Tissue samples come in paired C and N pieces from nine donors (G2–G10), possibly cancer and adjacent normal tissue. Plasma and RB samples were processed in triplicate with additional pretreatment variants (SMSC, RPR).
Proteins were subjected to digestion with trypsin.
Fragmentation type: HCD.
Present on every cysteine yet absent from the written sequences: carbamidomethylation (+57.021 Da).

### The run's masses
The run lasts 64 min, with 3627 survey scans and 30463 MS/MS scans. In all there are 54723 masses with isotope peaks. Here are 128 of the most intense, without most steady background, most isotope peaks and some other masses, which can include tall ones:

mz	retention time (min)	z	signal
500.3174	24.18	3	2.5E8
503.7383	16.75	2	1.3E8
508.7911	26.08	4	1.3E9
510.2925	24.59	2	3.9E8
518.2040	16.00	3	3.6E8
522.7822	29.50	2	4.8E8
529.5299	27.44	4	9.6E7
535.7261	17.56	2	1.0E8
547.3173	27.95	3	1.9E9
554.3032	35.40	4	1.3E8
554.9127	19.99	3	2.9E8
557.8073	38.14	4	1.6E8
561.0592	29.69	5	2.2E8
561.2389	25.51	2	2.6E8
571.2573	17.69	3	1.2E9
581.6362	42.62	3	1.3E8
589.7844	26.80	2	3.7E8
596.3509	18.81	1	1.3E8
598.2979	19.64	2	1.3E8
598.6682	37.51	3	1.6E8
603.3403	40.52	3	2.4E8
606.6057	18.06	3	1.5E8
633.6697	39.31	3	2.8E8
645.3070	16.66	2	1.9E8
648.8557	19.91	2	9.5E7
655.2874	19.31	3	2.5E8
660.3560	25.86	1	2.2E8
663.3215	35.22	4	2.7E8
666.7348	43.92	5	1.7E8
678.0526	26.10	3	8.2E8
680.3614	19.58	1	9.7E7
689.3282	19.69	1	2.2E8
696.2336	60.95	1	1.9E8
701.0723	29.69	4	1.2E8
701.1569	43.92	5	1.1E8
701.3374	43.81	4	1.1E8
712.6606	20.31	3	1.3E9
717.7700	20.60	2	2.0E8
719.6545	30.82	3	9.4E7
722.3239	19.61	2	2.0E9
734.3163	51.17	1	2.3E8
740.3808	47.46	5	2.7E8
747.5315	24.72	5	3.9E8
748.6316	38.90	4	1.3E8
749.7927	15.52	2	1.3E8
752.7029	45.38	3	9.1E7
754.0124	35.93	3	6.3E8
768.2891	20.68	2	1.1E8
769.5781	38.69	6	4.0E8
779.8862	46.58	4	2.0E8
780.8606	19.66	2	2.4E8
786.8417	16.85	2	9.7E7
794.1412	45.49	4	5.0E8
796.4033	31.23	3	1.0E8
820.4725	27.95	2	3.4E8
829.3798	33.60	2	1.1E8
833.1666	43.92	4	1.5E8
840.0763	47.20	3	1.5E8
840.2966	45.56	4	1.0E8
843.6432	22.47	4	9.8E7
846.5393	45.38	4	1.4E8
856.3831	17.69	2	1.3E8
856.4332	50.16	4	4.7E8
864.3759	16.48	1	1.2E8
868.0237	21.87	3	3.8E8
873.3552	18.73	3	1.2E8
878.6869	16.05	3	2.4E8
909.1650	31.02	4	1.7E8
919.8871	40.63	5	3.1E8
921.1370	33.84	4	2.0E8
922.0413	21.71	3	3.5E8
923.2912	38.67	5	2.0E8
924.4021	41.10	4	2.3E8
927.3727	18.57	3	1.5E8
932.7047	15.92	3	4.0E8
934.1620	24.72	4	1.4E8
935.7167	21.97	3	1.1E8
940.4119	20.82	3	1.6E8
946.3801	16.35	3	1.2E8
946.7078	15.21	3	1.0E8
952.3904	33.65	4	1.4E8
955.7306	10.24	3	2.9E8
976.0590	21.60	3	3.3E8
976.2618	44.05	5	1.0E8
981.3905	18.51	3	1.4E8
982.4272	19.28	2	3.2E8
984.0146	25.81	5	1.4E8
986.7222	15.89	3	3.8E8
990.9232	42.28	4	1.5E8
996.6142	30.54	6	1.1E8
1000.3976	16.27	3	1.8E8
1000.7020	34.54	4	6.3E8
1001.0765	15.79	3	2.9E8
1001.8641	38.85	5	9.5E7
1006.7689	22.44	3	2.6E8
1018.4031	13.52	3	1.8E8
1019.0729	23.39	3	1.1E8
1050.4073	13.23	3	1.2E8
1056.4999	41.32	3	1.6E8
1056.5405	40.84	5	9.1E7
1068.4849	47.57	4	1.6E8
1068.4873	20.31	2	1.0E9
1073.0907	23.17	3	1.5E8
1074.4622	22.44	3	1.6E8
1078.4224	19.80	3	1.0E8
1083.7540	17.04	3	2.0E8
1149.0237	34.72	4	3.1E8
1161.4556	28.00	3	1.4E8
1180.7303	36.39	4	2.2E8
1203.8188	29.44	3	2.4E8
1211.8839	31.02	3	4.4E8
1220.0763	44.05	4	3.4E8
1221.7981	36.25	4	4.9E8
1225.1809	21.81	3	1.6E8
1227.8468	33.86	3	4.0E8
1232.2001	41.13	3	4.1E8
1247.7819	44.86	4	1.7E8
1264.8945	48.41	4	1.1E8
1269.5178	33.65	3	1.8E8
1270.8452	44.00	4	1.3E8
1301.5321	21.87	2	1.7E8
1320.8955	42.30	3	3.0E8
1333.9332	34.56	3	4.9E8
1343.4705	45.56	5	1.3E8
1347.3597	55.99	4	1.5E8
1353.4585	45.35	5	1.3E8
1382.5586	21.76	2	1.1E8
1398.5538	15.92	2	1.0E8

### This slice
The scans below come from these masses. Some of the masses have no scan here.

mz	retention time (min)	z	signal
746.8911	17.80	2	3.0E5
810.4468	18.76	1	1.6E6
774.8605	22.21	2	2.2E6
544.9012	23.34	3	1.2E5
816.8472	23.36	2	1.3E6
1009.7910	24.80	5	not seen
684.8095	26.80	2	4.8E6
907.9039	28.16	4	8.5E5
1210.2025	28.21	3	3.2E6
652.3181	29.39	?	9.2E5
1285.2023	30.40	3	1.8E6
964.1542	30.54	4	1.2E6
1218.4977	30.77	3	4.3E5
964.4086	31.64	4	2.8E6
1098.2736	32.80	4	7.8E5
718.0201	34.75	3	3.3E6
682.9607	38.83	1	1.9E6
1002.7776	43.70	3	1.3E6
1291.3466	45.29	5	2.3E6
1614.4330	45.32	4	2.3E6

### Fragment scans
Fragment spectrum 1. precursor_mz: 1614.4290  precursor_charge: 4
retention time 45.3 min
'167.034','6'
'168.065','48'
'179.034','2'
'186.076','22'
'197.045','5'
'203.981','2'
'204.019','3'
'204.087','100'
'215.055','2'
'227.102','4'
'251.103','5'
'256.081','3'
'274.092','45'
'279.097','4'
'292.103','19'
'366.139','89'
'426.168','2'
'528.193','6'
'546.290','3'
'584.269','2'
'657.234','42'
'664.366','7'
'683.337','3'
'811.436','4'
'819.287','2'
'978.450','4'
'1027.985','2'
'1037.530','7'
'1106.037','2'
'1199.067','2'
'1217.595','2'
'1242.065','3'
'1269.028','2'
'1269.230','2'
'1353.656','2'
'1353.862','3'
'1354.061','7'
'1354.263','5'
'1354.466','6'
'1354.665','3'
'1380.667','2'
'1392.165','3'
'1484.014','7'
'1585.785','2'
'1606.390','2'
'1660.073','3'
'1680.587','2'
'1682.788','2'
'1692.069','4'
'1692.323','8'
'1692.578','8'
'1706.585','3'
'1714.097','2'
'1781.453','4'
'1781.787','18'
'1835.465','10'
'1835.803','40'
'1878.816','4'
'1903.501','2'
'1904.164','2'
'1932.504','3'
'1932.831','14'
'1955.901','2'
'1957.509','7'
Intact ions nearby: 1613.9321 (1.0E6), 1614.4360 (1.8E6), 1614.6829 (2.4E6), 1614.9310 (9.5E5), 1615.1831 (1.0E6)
Proposed peptide: no peptide assigned

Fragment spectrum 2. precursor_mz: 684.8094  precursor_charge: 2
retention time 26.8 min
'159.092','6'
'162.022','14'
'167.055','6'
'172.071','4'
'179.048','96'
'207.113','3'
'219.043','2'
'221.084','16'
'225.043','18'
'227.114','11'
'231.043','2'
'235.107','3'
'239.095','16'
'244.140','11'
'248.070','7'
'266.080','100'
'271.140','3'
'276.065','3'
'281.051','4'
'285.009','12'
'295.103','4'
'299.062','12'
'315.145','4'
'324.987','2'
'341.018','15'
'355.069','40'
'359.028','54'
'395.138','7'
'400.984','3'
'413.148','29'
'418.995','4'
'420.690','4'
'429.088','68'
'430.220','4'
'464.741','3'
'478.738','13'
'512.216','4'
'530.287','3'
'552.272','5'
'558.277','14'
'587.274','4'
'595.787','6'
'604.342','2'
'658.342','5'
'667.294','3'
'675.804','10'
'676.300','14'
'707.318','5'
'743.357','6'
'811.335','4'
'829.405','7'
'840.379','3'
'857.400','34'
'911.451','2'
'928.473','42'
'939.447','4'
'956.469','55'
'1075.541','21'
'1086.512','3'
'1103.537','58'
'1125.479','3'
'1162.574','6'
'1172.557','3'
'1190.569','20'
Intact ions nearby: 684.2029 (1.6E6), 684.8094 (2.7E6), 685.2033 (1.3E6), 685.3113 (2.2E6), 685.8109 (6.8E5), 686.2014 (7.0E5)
Proposed peptide: SRWQQGNVFSC
Est. probability: 0.99
Assignments: 159.09 [immonium W]; 172.07 [int. GN]; 179.05 [y1]; 207.11 [int. FS-CO]; 227.11 [b2-NH3]; 235.11 [int. FS]; 244.14 [b2]; 248.07 [y2-H2O]; 266.08 [y2]; 271.14 [int. GNV]; 315.15 [int. WQ]; 395.14 [y3-H2O]; 413.15 [y3]; 420.69 [b7-NH3^2]; 430.22 [b3]; 478.74 [b8^2]; 512.22 [y4]; 552.27 [b9^2]; 558.28 [b4]; 587.27 [b10-NH3^2]; 595.79 [b10^2]; 675.80 [precursor-H2O^2]; 676.30 [precursor-NH3^2]; 743.36 [b6]; 811.34 [y7]; 829.41 [a7]; 840.38 [b7-NH3]; 857.40 [b7]; 928.47 [a8]; 939.45 [b8-NH3]; 956.47 [b8]; 1075.54 [a9]; 1086.51 [b9-NH3]; 1103.54 [b9]; 1125.48 [y9]; 1162.57 [a10]; 1172.56 [b10-H2O]; 1190.57 [b10]

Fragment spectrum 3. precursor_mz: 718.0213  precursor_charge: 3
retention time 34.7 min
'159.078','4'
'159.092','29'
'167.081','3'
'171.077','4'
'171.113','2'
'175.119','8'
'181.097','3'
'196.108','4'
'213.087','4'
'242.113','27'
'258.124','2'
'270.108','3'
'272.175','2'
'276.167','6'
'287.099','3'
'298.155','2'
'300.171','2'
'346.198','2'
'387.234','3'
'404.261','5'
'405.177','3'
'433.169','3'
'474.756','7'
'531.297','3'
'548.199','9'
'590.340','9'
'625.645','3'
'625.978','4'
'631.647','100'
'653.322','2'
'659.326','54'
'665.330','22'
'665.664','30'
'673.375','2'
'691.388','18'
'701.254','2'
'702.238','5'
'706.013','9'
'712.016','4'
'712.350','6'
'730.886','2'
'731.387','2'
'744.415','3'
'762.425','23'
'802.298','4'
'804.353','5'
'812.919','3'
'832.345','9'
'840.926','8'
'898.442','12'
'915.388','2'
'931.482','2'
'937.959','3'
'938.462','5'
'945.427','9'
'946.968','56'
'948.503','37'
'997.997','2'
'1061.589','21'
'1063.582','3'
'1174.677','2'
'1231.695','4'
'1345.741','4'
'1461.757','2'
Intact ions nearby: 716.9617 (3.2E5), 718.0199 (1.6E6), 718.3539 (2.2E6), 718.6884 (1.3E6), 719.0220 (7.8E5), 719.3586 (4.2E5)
Proposed peptide: ASTPN(deam)GYDNGIIWATWKTR
Est. probability: 0.98
Assignments: 159.08 [b2]; 159.09 [immonium W]; 171.11 [int. GI]; 175.12 [y1]; 213.09 [int. PN(deam)]; 242.11 [b3-H2O]; 258.12 [int. WA]; 270.11 [int. PN(deam)G]; 272.18 [int. IW-CO]; 276.17 [y2]; 287.10 [int. DNG]; 300.17 [int. IW]; 346.20 [y5^2]; 387.23 [y3-NH3]; 404.26 [y3]; 433.17 [int. PN(deam)GY]; 474.76 [y7^2]; 531.30 [y8^2]; 548.20 [int. PN(deam)GYD]; 590.34 [y4]; 631.65 [y16^3]; 665.33 [y17^3]; 665.66 [y17^3+i]; 673.38 [y11^2]; 691.39 [y5]; 712.02 [precursor-H2O^3]; 712.35 [precursor-NH3^3]; 730.89 [y12^2]; 731.39 [y12^2+i]; 744.42 [y6-H2O]; 762.43 [y6]; 840.93 [y14^2]; 898.44 [y15^2]; 931.48 [y7-NH3]; 937.96 [y16-H2O^2]; 938.46 [y16-NH3^2]; 946.97 [y16^2]; 948.50 [y7]; 1061.59 [y8]; 1174.68 [y9]; 1231.70 [y10]; 1345.74 [y11]

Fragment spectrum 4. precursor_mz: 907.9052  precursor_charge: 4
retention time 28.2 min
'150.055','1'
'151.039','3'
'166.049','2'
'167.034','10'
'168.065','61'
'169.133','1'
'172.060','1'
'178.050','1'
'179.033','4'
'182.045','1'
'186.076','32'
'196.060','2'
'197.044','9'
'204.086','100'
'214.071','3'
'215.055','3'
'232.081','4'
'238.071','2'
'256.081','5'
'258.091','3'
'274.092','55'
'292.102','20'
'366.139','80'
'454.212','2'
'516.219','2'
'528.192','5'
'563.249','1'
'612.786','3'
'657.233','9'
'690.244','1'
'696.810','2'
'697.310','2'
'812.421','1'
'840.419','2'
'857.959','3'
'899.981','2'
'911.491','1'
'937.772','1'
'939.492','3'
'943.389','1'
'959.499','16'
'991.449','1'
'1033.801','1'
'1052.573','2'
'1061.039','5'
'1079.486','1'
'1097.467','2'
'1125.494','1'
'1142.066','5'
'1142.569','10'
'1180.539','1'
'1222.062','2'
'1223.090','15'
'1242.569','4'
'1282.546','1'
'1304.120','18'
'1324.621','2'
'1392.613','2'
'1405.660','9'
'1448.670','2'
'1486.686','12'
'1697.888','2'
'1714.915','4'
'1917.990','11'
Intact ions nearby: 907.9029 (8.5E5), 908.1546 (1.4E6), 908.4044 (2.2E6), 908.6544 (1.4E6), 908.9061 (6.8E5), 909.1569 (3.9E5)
Proposed peptide: not identified

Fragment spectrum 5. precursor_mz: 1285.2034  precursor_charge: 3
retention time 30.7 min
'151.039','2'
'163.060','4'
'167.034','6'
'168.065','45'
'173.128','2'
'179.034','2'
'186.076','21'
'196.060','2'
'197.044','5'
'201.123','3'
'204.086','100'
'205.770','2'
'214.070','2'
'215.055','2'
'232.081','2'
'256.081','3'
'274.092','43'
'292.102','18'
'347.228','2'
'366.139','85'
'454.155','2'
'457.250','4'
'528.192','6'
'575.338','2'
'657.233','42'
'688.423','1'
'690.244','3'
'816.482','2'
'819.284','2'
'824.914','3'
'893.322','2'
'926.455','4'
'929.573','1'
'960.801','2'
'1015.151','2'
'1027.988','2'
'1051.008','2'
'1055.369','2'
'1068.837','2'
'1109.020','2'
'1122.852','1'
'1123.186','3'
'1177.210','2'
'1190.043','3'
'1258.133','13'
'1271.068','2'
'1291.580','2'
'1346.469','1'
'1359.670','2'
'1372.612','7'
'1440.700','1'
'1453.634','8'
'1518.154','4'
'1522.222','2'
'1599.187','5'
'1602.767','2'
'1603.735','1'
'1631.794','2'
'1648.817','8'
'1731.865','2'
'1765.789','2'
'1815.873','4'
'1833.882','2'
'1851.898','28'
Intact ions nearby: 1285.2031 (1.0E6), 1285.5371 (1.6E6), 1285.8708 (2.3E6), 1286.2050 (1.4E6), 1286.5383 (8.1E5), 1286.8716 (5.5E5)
Proposed peptide: N(HexNAc4Hex5NeuAc2)TTCQDLQIEVTVK
Est. probability: 0.90
Assignments: 168.07 [HexNAc-2H2O oxonium]; 173.13 [int. VT-CO]; 186.08 [HexNAc-H2O oxonium]; 201.12 [int. VT]; 204.09 [HexNAc oxonium]; 274.09 [NeuAc-H2O oxonium]; 292.10 [NeuAc oxonium]; 347.23 [y3]; 366.14 [HexHexNAc oxonium]; 528.19 [Hex2HexNAc oxonium]; 575.34 [y5]; 657.23 [HexHexNAcNeuAc oxonium]; 688.42 [y6]; 816.48 [y7]; 824.91 [Y0^2]; 926.46 [Y1^2]; 929.57 [y8]; 1027.99 [Y2^2]; 1109.02 [Y3^2]; 1190.04 [Y4^2]; 1271.07 [Y5^2]; 1648.82 [Y0]; 1851.90 [Y1]

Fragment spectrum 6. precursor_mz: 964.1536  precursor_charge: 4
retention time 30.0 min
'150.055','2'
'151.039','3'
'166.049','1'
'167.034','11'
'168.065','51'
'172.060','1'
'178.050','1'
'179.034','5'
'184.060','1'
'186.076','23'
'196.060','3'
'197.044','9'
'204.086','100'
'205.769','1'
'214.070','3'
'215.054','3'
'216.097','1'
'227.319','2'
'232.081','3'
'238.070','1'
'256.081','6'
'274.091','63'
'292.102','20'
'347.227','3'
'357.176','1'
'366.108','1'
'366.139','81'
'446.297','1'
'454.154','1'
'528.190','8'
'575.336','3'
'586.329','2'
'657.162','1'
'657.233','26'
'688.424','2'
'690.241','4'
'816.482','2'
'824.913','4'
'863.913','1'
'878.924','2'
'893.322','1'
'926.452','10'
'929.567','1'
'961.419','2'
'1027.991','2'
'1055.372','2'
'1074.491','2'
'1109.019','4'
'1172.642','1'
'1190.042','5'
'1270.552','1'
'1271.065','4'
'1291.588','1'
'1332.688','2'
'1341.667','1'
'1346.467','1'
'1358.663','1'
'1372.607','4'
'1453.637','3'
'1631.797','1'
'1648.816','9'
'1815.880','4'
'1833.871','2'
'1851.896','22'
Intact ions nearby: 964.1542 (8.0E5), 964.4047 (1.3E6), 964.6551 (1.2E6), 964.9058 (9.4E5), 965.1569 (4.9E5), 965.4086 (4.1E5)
Proposed peptide: N(HexNAc4Hex5NeuAc2)TTCQDLQIEVTVK
Est. probability: 0.90
Assignments: 168.07 [HexNAc-2H2O oxonium]; 186.08 [HexNAc-H2O oxonium]; 204.09 [HexNAc oxonium]; 216.10 [b2]; 274.09 [NeuAc-H2O oxonium]; 292.10 [NeuAc oxonium]; 347.23 [y3]; 357.18 [int. QDL]; 366.14 [HexHexNAc oxonium]; 446.30 [y4]; 528.19 [Hex2HexNAc oxonium]; 575.34 [y5]; 657.23 [HexHexNAcNeuAc oxonium]; 688.42 [y6]; 816.48 [y7]; 824.91 [Y0^2]; 926.45 [Y1^2]; 929.57 [y8]; 961.42 [b8]; 1027.99 [Y2^2]; 1074.49 [b9]; 1109.02 [Y3^2]; 1172.64 [y10]; 1190.04 [Y4^2]; 1271.07 [Y5^2]; 1332.69 [y11]; 1648.82 [Y0]; 1851.90 [Y1]

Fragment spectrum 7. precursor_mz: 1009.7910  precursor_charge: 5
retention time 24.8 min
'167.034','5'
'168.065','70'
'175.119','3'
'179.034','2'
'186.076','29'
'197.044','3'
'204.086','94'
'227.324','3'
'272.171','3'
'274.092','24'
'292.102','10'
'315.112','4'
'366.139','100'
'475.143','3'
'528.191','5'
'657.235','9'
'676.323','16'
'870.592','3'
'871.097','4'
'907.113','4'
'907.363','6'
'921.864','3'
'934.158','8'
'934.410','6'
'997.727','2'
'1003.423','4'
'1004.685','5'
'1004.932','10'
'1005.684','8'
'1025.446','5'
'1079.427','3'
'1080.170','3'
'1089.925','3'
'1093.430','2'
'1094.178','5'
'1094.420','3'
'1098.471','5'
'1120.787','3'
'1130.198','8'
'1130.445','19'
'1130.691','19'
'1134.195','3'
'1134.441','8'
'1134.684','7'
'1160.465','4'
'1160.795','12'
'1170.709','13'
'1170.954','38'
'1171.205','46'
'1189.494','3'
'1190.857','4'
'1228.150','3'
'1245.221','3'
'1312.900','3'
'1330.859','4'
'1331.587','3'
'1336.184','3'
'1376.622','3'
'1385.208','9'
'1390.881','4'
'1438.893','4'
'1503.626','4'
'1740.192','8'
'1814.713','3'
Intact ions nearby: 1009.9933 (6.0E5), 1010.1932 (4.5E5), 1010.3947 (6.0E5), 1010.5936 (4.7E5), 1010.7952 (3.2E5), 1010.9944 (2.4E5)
Proposed peptide: CGPCPAGFTGNGSHCTDVNECNAHPCFPR with an N-glycan of about 1769 Da, composition not settled
Est. probability: 0.90
Assignments: 168.07 [HexNAc-2H2O oxonium]; 175.12 [y1]; 186.08 [HexNAc-H2O oxonium]; 204.09 [HexNAc oxonium]; 272.17 [y2]; 315.11 [b3]; 366.14 [HexHexNAc oxonium]; 475.14 [b4]; 528.19 [Hex2HexNAc oxonium]; 676.32 [y5]; 870.59 [Y1^4]; 907.11 [Y1+Fuc^4]; 907.36 [Y1+Fuc^4+i]; 1079.43 [y18^2]; 1160.47 [Y1^3]; 1160.80 [Y1^3+i]; 1228.15 [Y2^3]; 1336.18 [Y4^3]; 1740.19 [Y1^2]

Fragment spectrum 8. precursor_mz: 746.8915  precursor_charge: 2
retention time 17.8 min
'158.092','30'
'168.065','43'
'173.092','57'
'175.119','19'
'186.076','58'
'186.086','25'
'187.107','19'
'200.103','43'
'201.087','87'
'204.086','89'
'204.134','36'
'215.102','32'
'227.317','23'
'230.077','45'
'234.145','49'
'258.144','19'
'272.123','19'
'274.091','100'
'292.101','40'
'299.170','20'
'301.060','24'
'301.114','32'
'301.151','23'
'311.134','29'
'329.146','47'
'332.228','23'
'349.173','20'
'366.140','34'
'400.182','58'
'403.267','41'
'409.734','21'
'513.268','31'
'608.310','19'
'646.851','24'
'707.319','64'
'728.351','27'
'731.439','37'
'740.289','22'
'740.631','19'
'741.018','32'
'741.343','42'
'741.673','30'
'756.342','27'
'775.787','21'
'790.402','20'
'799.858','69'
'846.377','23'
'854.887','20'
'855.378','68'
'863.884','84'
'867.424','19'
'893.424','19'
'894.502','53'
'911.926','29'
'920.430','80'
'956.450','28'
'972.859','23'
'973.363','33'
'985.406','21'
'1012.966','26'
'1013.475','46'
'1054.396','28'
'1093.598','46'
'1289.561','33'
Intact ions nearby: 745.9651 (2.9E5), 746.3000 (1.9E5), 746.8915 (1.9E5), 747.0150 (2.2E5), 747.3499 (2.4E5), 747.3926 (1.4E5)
Proposed peptide: AEAQAQYSAAVAKGK
Est. probability: 0.99
Assignments: 173.09 [a2]; 187.11 [y2-NH3]; 201.09 [b2]; 204.13 [y2]; 272.12 [b3]; 311.13 [int. EAQ-H2O]; 329.15 [int. EAQ]; 332.23 [y3]; 400.18 [b4]; 403.27 [y4]; 646.85 [y13^2]; 731.44 [y8]; 894.50 [y9]; 1093.60 [y11]

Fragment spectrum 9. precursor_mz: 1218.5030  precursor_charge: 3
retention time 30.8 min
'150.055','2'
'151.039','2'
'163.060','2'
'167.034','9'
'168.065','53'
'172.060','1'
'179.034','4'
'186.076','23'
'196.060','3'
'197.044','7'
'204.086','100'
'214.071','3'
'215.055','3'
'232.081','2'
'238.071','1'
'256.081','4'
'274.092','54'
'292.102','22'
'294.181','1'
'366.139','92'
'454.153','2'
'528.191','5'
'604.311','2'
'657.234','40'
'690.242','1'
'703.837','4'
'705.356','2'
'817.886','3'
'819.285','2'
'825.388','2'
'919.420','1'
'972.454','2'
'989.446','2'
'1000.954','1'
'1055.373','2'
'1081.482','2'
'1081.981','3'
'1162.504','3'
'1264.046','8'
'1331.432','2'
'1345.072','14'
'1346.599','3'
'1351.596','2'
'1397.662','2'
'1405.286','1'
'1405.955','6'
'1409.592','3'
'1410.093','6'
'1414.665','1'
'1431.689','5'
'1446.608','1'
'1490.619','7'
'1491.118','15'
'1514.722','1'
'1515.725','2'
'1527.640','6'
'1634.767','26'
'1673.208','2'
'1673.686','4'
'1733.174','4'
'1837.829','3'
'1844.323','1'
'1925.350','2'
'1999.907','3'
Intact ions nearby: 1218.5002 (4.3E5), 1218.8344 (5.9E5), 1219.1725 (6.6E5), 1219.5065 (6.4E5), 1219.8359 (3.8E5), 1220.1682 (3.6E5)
Proposed peptide: LNAENNATFYFK with an N-glycan of about 2222 Da, composition not settled
Est. probability: 0.90
Assignments: 168.07 [HexNAc-2H2O oxonium]; 186.08 [HexNAc-H2O oxonium]; 204.09 [HexNAc oxonium]; 274.09 [NeuAc-H2O oxonium]; 292.10 [NeuAc oxonium]; 294.18 [y2]; 366.14 [HexHexNAc oxonium]; 528.19 [Hex2HexNAc oxonium]; 604.31 [y4]; 657.23 [HexHexNAcNeuAc oxonium]; 705.36 [y5]; 817.89 [Y1^2]; 919.42 [Y2^2]; 1081.48 [Y4^2]; 1081.98 [Y4^2+i]; 1162.50 [Y5^2]; 1431.69 [Y0]; 1634.77 [Y1]; 1837.83 [Y2]; 1999.91 [Y3]

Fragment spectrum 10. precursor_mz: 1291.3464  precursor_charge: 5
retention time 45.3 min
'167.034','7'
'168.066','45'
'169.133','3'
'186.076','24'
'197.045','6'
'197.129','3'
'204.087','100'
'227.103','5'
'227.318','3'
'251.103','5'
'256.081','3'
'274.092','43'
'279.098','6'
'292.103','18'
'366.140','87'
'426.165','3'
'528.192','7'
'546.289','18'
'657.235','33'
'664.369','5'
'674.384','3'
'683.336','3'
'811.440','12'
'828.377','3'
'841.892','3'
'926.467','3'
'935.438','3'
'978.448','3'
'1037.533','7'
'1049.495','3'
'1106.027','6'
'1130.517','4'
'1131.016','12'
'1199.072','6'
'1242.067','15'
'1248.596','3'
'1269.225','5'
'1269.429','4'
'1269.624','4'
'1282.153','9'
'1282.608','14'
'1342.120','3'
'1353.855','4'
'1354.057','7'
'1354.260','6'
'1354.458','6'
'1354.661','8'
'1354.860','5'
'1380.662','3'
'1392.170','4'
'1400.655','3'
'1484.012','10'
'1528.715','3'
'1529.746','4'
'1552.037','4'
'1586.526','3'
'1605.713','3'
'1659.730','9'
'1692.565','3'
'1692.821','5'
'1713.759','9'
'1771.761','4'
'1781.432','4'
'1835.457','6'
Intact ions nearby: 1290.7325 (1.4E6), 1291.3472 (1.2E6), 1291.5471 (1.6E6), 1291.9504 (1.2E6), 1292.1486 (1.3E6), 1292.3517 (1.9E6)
Proposed peptide: GDSGGPLVCMDANN(HexNAc4Hex5NeuAc2)VTYVWGVVSWGENCGKPEFPGVYTK with an M+1 precursor
Est. probability: 0.90
Assignments: 168.07 [HexNAc-2H2O oxonium]; 186.08 [HexNAc-H2O oxonium]; 204.09 [HexNAc oxonium]; 227.10 [int. PE]; 274.09 [NeuAc-H2O oxonium]; 292.10 [NeuAc oxonium]; 366.14 [HexHexNAc oxonium]; 528.19 [Hex2HexNAc oxonium]; 657.24 [HexHexNAcNeuAc oxonium]; 664.37 [y6]; 683.34 [b8]; 811.44 [y7]; 841.89 [y15^2]; 978.45 [y17^2]; 1037.53 [y9]; 1106.03 [y20^2]; 1199.07 [y21^2]; 1248.60 [y22^2]; 1380.66 [y24^2]; 1484.01 [Y1^3]; 1605.71 [b30^2]; 1659.73 [Y4^3]; 1713.76 [Y5^3]

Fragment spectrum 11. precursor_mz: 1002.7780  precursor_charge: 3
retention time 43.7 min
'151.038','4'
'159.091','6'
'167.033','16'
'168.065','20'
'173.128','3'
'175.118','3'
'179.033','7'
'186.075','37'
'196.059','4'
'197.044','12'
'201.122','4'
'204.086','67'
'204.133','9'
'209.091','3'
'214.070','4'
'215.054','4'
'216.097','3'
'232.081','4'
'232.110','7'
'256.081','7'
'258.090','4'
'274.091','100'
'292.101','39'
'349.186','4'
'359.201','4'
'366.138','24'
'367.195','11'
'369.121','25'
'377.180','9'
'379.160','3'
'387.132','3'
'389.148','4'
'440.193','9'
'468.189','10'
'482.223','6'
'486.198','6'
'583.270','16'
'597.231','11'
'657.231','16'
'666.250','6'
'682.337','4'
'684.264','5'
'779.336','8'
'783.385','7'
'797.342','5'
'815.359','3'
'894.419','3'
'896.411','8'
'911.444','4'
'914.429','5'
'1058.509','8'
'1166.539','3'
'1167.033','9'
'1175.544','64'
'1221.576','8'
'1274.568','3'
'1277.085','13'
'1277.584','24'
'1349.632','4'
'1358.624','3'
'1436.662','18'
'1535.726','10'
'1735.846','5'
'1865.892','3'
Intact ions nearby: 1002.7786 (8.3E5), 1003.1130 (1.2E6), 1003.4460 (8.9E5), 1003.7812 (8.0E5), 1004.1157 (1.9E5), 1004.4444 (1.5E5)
Proposed peptide: EPCVESLVSQYFQTVTDYGK + O-linked sugar of composition HexNAc1Hex1NeuAc1 (+656.228 Da) (site open)
Est. probability: 0.90
Assignments: 168.07 [HexNAc-2H2O oxonium]; 173.13 [int. SL-CO]; 186.08 [HexNAc-H2O oxonium]; 201.12 [int. SL]; 204.09 [HexNAc oxonium]; 204.13 [y2]; 209.09 [b2-H2O]; 216.10 [int. SQ]; 258.09 [int. PC]; 274.09 [NeuAc-H2O oxonium]; 292.10 [NeuAc oxonium]; 349.19 [y3-H2O]; 366.14 [HexHexNAc oxonium]; 367.20 [y3]; 369.12 [b3-H2O]; 377.18 [int. FQT]; 379.16 [int. SQY]; 387.13 [b3]; 389.15 [int. CVE]; 468.19 [b4-H2O]; 482.22 [y4]; 486.20 [b4]; 583.27 [y5]; 597.23 [b5-H2O]; 657.23 [HexHexNAcNeuAc oxonium]; 682.34 [y6]; 684.26 [b6-H2O]; 783.39 [y7]; 797.34 [b7-H2O]; 815.36 [b7]; 894.42 [y8-NH3]; 896.41 [b8-H2O]; 911.44 [y8]; 914.43 [b8]; 1058.51 [y9]; 1175.54 [Y0^2]; 1221.58 [y10]; 1274.57 [b11-H2O]; 1277.09 [Y1^2]; 1277.58 [Y1^2+i]; 1349.63 [y11]; 1436.66 [y12]; 1535.73 [y13]; 1735.85 [y15]

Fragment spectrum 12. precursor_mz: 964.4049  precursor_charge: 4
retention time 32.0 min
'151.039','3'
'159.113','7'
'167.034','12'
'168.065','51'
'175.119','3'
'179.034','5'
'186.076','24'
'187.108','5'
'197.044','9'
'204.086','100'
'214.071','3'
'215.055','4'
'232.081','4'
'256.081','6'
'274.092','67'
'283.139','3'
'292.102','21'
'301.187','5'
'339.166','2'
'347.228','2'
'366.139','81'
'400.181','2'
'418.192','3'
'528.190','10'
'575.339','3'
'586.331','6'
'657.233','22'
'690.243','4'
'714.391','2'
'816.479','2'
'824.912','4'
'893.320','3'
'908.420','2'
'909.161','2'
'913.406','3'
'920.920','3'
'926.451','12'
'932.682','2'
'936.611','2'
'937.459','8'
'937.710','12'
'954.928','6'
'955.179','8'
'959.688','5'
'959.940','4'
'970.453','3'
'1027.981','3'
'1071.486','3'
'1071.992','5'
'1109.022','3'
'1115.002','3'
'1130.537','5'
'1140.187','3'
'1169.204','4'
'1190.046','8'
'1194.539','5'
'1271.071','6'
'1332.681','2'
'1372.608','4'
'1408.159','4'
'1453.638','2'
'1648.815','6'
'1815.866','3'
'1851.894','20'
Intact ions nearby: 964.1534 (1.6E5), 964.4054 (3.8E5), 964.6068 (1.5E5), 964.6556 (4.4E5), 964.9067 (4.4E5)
Proposed peptide: N(HexNAc4Hex5NeuAc2)TTCQDLQIEVTVK with an M+1 precursor
Est. probability: 0.90
Assignments: 168.07 [HexNAc-2H2O oxonium]; 186.08 [HexNAc-H2O oxonium]; 204.09 [HexNAc oxonium]; 274.09 [NeuAc-H2O oxonium]; 292.10 [NeuAc oxonium]; 347.23 [y3]; 366.14 [HexHexNAc oxonium]; 528.19 [Hex2HexNAc oxonium]; 575.34 [y5]; 657.23 [HexHexNAcNeuAc oxonium]; 816.48 [y7]; 824.91 [Y0^2]; 926.45 [Y1^2]; 1027.98 [Y2^2]; 1109.02 [Y3^2]; 1190.05 [Y4^2]; 1271.07 [Y5^2]; 1332.68 [y11]; 1648.82 [Y0]; 1851.89 [Y1]

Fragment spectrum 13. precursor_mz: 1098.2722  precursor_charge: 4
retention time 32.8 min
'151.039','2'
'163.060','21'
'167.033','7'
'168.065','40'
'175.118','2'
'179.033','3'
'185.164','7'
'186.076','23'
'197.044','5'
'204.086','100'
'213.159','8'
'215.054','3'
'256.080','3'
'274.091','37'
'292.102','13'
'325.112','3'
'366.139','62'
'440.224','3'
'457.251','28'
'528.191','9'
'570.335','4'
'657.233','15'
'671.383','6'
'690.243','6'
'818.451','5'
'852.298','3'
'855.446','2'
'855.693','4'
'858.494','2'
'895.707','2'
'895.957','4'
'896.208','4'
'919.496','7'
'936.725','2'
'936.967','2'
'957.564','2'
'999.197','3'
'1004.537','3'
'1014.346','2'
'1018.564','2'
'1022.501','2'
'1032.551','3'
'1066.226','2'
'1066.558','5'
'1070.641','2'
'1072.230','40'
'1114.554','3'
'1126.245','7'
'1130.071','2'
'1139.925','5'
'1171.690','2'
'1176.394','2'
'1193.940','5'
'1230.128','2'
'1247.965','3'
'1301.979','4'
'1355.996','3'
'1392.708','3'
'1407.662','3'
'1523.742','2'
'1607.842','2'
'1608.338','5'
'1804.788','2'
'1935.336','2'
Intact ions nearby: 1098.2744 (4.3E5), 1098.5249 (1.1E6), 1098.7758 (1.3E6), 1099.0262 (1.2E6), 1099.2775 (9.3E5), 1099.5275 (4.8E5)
Proposed peptide: LVLSSEKTVLTPATNHM(ox)GNVTFTIPANR carrying about 1362 Da of N-glycan of unsettled composition
Est. probability: 0.90
Assignments: 168.07 [HexNAc-2H2O oxonium]; 175.12 [y1]; 185.16 [a2]; 186.08 [HexNAc-H2O oxonium]; 204.09 [HexNAc oxonium]; 213.16 [b2]; 366.14 [HexHexNAc oxonium]; 440.22 [y4-NH3]; 457.25 [y4]; 528.19 [Hex2HexNAc oxonium]; 570.34 [y5]; 671.38 [y6]; 818.45 [y7]; 858.49 [b8]; 895.71 [Y2+Fuc^4]; 895.96 [Y2+Fuc^4+i]; 896.21 [Y2+Fuc^4+2i]; 919.50 [y8]; 957.56 [b9]; 1018.56 [y9]; 1070.64 [b10]; 1126.25 [Y1+Fuc^3]; 1171.69 [b11]; 1193.94 [Y2+Fuc^3]

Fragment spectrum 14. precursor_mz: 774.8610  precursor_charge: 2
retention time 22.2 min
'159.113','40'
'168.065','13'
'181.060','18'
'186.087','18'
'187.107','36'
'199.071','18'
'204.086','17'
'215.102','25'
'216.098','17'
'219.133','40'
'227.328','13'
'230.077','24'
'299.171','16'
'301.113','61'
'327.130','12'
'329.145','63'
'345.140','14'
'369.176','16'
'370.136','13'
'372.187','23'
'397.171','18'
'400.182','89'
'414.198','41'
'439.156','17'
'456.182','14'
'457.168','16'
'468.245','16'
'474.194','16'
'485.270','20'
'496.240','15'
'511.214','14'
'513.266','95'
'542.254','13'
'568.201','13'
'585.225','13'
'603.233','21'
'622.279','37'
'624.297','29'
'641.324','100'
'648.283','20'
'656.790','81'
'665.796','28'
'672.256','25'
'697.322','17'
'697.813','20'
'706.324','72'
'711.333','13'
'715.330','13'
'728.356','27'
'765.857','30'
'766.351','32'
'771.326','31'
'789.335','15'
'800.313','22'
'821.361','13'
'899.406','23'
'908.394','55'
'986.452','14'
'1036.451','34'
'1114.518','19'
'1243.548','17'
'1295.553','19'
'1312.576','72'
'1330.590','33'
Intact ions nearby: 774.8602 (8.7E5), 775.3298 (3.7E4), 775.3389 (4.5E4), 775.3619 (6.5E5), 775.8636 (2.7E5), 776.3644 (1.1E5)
Proposed peptide: VDNALQSGNSQESVT
Est. probability: 0.99
Assignments: 186.09 [int. NA]; 187.11 [a2]; 215.10 [b2]; 216.10 [int. QS]; 219.13 [y2]; 230.08 [int. DN]; 299.17 [int. NAL]; 301.11 [int. DNA]; 327.13 [int. SQE-H2O]; 329.15 [b3]; 345.14 [int. SQE]; 372.19 [a4]; 400.18 [b4]; 414.20 [int. DNAL]; 485.27 [a5]; 496.24 [b5-NH3]; 513.27 [b5]; 624.30 [b6-NH3]; 641.32 [b6]; 711.33 [b7-NH3]; 728.36 [b7]; 765.86 [precursor-H2O^2]; 766.35 [precursor-NH3^2]; 821.36 [y8]; 908.39 [y9]; 986.45 [b10]; 1036.45 [y10]; 1114.52 [b11]; 1243.55 [b12]; 1312.58 [b13-H2O]; 1330.59 [b13]

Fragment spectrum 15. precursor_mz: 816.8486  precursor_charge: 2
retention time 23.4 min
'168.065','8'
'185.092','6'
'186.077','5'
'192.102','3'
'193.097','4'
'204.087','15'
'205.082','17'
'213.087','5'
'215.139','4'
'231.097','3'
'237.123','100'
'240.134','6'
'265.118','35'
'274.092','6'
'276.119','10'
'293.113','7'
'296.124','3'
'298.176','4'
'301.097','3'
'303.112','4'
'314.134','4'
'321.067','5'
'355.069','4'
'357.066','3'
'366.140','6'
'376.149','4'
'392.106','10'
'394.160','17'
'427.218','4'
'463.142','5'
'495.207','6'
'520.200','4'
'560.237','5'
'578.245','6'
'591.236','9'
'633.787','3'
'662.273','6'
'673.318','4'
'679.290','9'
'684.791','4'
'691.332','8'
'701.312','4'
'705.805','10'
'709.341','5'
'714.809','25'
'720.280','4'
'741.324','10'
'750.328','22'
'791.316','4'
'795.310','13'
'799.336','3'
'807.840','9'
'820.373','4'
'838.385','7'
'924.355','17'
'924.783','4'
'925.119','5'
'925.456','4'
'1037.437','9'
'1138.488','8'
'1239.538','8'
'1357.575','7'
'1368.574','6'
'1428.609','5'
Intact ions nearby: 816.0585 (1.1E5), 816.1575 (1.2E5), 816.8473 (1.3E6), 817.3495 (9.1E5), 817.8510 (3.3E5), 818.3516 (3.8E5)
Proposed peptide: TYETTLEKCCAAAD
Est. probability: 0.99
Assignments: 205.08 [y2]; 213.09 [int. ET-H2O]; 215.14 [int. TL]; 231.10 [int. ET]; 237.12 [a2]; 265.12 [b2]; 276.12 [y3]; 293.11 [int. YE]; 303.11 [int. CAA]; 321.07 [int. CC]; 376.15 [b3-H2O]; 392.11 [int. CCA]; 394.16 [b3]; 463.14 [int. CCAA]; 495.21 [b4]; 520.20 [int. KCCA]; 578.25 [b5-H2O]; 679.29 [b11^2]; 684.79 [y12^2]; 691.33 [b6-H2O]; 705.81 [b12-H2O^2]; 709.34 [b6]; 714.81 [b12^2]; 741.32 [b13-H2O^2]; 750.33 [b13^2]; 795.31 [y7]; 807.84 [precursor-H2O^2]; 820.37 [b7-H2O]; 838.39 [b7]; 924.36 [y8]; 1037.44 [y9]; 1138.49 [y10]; 1239.54 [y11]; 1357.58 [b11]; 1368.57 [y12]; 1428.61 [b12]

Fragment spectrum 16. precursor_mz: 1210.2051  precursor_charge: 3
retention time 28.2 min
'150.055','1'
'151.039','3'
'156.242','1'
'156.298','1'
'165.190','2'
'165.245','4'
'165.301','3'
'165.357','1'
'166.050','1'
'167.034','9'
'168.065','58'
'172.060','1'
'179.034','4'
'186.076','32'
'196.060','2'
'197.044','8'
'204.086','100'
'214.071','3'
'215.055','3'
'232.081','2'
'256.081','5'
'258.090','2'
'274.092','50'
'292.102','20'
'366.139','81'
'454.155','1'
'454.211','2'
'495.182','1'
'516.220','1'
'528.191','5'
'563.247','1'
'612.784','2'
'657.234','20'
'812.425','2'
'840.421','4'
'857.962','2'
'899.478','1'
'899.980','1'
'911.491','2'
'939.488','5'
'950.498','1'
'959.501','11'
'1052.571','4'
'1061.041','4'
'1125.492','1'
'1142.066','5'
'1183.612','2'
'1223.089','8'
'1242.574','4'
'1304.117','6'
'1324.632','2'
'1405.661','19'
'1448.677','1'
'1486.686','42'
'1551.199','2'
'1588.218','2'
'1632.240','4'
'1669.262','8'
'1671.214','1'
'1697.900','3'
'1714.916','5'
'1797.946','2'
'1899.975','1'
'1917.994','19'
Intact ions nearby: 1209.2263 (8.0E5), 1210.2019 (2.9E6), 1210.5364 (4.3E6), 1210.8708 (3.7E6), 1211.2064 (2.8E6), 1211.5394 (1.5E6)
Proposed peptide: LGTSLSSGHVLMN(HexNAc4Hex5NeuAc1)GTLK
Est. probability: 0.90
Assignments: 168.07 [HexNAc-2H2O oxonium]; 186.08 [HexNAc-H2O oxonium]; 204.09 [HexNAc oxonium]; 274.09 [NeuAc-H2O oxonium]; 292.10 [NeuAc oxonium]; 366.14 [HexHexNAc oxonium]; 528.19 [Hex2HexNAc oxonium]; 657.23 [HexHexNAcNeuAc oxonium]; 812.43 [a9]; 840.42 [b9]; 857.96 [Y0^2]; 911.49 [a10]; 939.49 [b10]; 959.50 [Y1^2]; 1052.57 [b11]; 1061.04 [Y2^2]; 1142.07 [Y3^2]; 1183.61 [b12]; 1223.09 [Y4^2]; 1304.12 [Y5^2]; 1714.92 [Y0]; 1917.99 [Y1]

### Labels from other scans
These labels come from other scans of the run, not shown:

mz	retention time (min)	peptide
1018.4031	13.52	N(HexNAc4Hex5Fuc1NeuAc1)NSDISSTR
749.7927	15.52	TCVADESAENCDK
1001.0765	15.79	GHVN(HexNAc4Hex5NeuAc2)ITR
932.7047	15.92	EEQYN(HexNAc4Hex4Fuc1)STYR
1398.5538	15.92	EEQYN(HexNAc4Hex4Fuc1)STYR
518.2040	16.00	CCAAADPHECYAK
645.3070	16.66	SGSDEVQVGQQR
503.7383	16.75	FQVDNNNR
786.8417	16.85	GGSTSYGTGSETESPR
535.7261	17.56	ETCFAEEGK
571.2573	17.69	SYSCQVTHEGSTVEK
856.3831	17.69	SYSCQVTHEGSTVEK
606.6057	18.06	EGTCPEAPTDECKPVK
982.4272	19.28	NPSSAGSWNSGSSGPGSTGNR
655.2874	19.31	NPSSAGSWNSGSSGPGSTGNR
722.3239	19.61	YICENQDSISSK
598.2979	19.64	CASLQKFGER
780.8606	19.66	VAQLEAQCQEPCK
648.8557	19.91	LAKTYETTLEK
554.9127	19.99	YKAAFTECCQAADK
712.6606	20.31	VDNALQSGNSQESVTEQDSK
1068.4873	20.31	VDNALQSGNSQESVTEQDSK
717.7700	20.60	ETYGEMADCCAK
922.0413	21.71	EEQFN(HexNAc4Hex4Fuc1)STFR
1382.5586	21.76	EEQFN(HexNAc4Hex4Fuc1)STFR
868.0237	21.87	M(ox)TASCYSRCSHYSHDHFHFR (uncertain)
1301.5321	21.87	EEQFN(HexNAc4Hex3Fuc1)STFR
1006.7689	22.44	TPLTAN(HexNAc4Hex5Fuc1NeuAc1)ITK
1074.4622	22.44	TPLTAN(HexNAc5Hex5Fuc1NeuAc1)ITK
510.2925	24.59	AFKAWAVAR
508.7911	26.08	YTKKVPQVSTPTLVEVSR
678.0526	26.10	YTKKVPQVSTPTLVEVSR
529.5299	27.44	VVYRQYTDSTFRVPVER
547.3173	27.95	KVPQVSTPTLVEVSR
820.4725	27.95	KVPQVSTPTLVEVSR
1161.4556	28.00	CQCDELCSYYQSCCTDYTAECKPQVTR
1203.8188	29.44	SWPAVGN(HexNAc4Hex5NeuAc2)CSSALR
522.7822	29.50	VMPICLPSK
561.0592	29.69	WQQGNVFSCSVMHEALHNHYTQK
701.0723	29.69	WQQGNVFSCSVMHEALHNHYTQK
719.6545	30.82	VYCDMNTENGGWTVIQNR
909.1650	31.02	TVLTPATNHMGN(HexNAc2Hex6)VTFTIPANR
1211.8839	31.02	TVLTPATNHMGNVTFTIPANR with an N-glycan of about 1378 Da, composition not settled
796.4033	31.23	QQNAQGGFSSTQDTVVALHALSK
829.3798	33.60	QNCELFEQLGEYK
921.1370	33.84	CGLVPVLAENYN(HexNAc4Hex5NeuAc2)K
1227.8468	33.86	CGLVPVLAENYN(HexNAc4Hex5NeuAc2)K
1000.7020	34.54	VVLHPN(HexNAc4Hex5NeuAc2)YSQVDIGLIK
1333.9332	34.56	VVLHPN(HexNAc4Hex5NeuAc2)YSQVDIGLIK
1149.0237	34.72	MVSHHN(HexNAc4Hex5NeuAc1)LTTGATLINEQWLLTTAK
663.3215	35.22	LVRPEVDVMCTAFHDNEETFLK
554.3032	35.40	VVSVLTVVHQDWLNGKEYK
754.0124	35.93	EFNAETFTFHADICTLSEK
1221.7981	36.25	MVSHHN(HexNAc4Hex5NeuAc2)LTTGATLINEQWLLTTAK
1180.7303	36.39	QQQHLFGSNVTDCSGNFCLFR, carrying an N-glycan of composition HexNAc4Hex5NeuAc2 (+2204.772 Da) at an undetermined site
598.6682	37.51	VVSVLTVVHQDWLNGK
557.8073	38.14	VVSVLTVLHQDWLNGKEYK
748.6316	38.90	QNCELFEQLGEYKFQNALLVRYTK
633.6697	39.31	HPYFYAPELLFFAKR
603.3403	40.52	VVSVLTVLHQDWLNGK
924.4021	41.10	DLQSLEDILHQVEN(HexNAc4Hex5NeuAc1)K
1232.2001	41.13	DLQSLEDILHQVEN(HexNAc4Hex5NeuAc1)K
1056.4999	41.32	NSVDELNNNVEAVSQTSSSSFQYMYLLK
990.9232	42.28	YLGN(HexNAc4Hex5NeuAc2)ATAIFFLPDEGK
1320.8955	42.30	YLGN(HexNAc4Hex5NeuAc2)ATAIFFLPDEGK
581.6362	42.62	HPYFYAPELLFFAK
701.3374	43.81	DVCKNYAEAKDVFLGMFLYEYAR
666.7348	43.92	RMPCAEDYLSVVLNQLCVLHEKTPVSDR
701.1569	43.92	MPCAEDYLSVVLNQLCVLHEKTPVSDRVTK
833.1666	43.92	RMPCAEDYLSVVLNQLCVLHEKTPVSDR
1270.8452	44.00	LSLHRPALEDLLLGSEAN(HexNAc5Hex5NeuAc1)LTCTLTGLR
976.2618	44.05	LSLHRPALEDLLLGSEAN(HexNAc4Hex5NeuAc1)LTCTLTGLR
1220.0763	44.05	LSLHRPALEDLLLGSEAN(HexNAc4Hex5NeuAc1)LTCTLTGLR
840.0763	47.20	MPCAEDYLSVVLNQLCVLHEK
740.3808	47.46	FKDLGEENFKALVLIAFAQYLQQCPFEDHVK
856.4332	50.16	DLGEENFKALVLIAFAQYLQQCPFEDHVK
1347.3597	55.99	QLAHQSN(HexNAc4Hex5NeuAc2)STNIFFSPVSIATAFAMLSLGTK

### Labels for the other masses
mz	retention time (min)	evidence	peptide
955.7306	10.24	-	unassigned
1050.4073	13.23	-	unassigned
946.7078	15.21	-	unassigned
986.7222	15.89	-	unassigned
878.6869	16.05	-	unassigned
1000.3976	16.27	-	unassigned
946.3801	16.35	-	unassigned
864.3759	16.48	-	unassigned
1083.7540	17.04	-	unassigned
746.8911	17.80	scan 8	AEAQAQYSAAVAKGK
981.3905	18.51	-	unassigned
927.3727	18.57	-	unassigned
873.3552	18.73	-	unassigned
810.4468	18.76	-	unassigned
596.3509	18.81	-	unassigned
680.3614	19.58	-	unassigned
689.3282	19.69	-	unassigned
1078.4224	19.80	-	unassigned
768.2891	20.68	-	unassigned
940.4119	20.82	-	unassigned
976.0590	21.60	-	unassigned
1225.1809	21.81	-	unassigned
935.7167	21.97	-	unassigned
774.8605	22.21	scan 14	VDNALQSGNSQESVT
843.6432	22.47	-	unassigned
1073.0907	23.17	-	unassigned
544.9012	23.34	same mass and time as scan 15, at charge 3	TYETTLEKCCAAAD
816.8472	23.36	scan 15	TYETTLEKCCAAAD
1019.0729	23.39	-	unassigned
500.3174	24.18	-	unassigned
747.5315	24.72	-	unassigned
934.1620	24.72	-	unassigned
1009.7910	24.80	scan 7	CGPCPAGFTGNGSHCTDVNECNAHPCFPR with an N-glycan of about 1769 Da, composition not settled
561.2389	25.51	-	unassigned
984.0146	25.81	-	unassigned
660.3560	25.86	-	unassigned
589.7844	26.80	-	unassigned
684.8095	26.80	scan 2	SRWQQGNVFSC
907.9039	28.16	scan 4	unassigned
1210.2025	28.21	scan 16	LGTSLSSGHVLMN(HexNAc4Hex5NeuAc1)GTLK
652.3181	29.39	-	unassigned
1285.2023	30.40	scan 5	N(HexNAc4Hex5NeuAc2)TTCQDLQIEVTVK
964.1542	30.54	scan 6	N(HexNAc4Hex5NeuAc2)TTCQDLQIEVTVK
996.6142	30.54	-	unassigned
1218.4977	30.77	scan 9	LNAENNATFYFK with an N-glycan of about 2222 Da, composition not settled
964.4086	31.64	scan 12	N(HexNAc4Hex5NeuAc2)TTCQDLQIEVTVK with an M+1 precursor
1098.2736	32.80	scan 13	LVLSSEKTVLTPATNHM(ox)GNVTFTIPANR, glycosylated (about 1362 Da of glycan, composition uncertain)
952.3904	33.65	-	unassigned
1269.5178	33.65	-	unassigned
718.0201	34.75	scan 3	ASTPN(deam)GYDNGIIWATWKTR
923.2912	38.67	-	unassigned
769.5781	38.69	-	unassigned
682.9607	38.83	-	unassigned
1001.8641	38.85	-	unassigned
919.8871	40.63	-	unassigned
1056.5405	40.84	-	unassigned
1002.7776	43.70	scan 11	EPCVESLVSQYFQTVTDYGK with O-linked sugar of composition HexNAc1Hex1NeuAc1 (+656.228 Da); the site is not settled
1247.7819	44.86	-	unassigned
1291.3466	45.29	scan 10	GDSGGPLVCMDANN(HexNAc4Hex5NeuAc2)VTYVWGVVSWGENCGKPEFPGVYTK with an M+1 precursor
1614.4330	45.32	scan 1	unassigned
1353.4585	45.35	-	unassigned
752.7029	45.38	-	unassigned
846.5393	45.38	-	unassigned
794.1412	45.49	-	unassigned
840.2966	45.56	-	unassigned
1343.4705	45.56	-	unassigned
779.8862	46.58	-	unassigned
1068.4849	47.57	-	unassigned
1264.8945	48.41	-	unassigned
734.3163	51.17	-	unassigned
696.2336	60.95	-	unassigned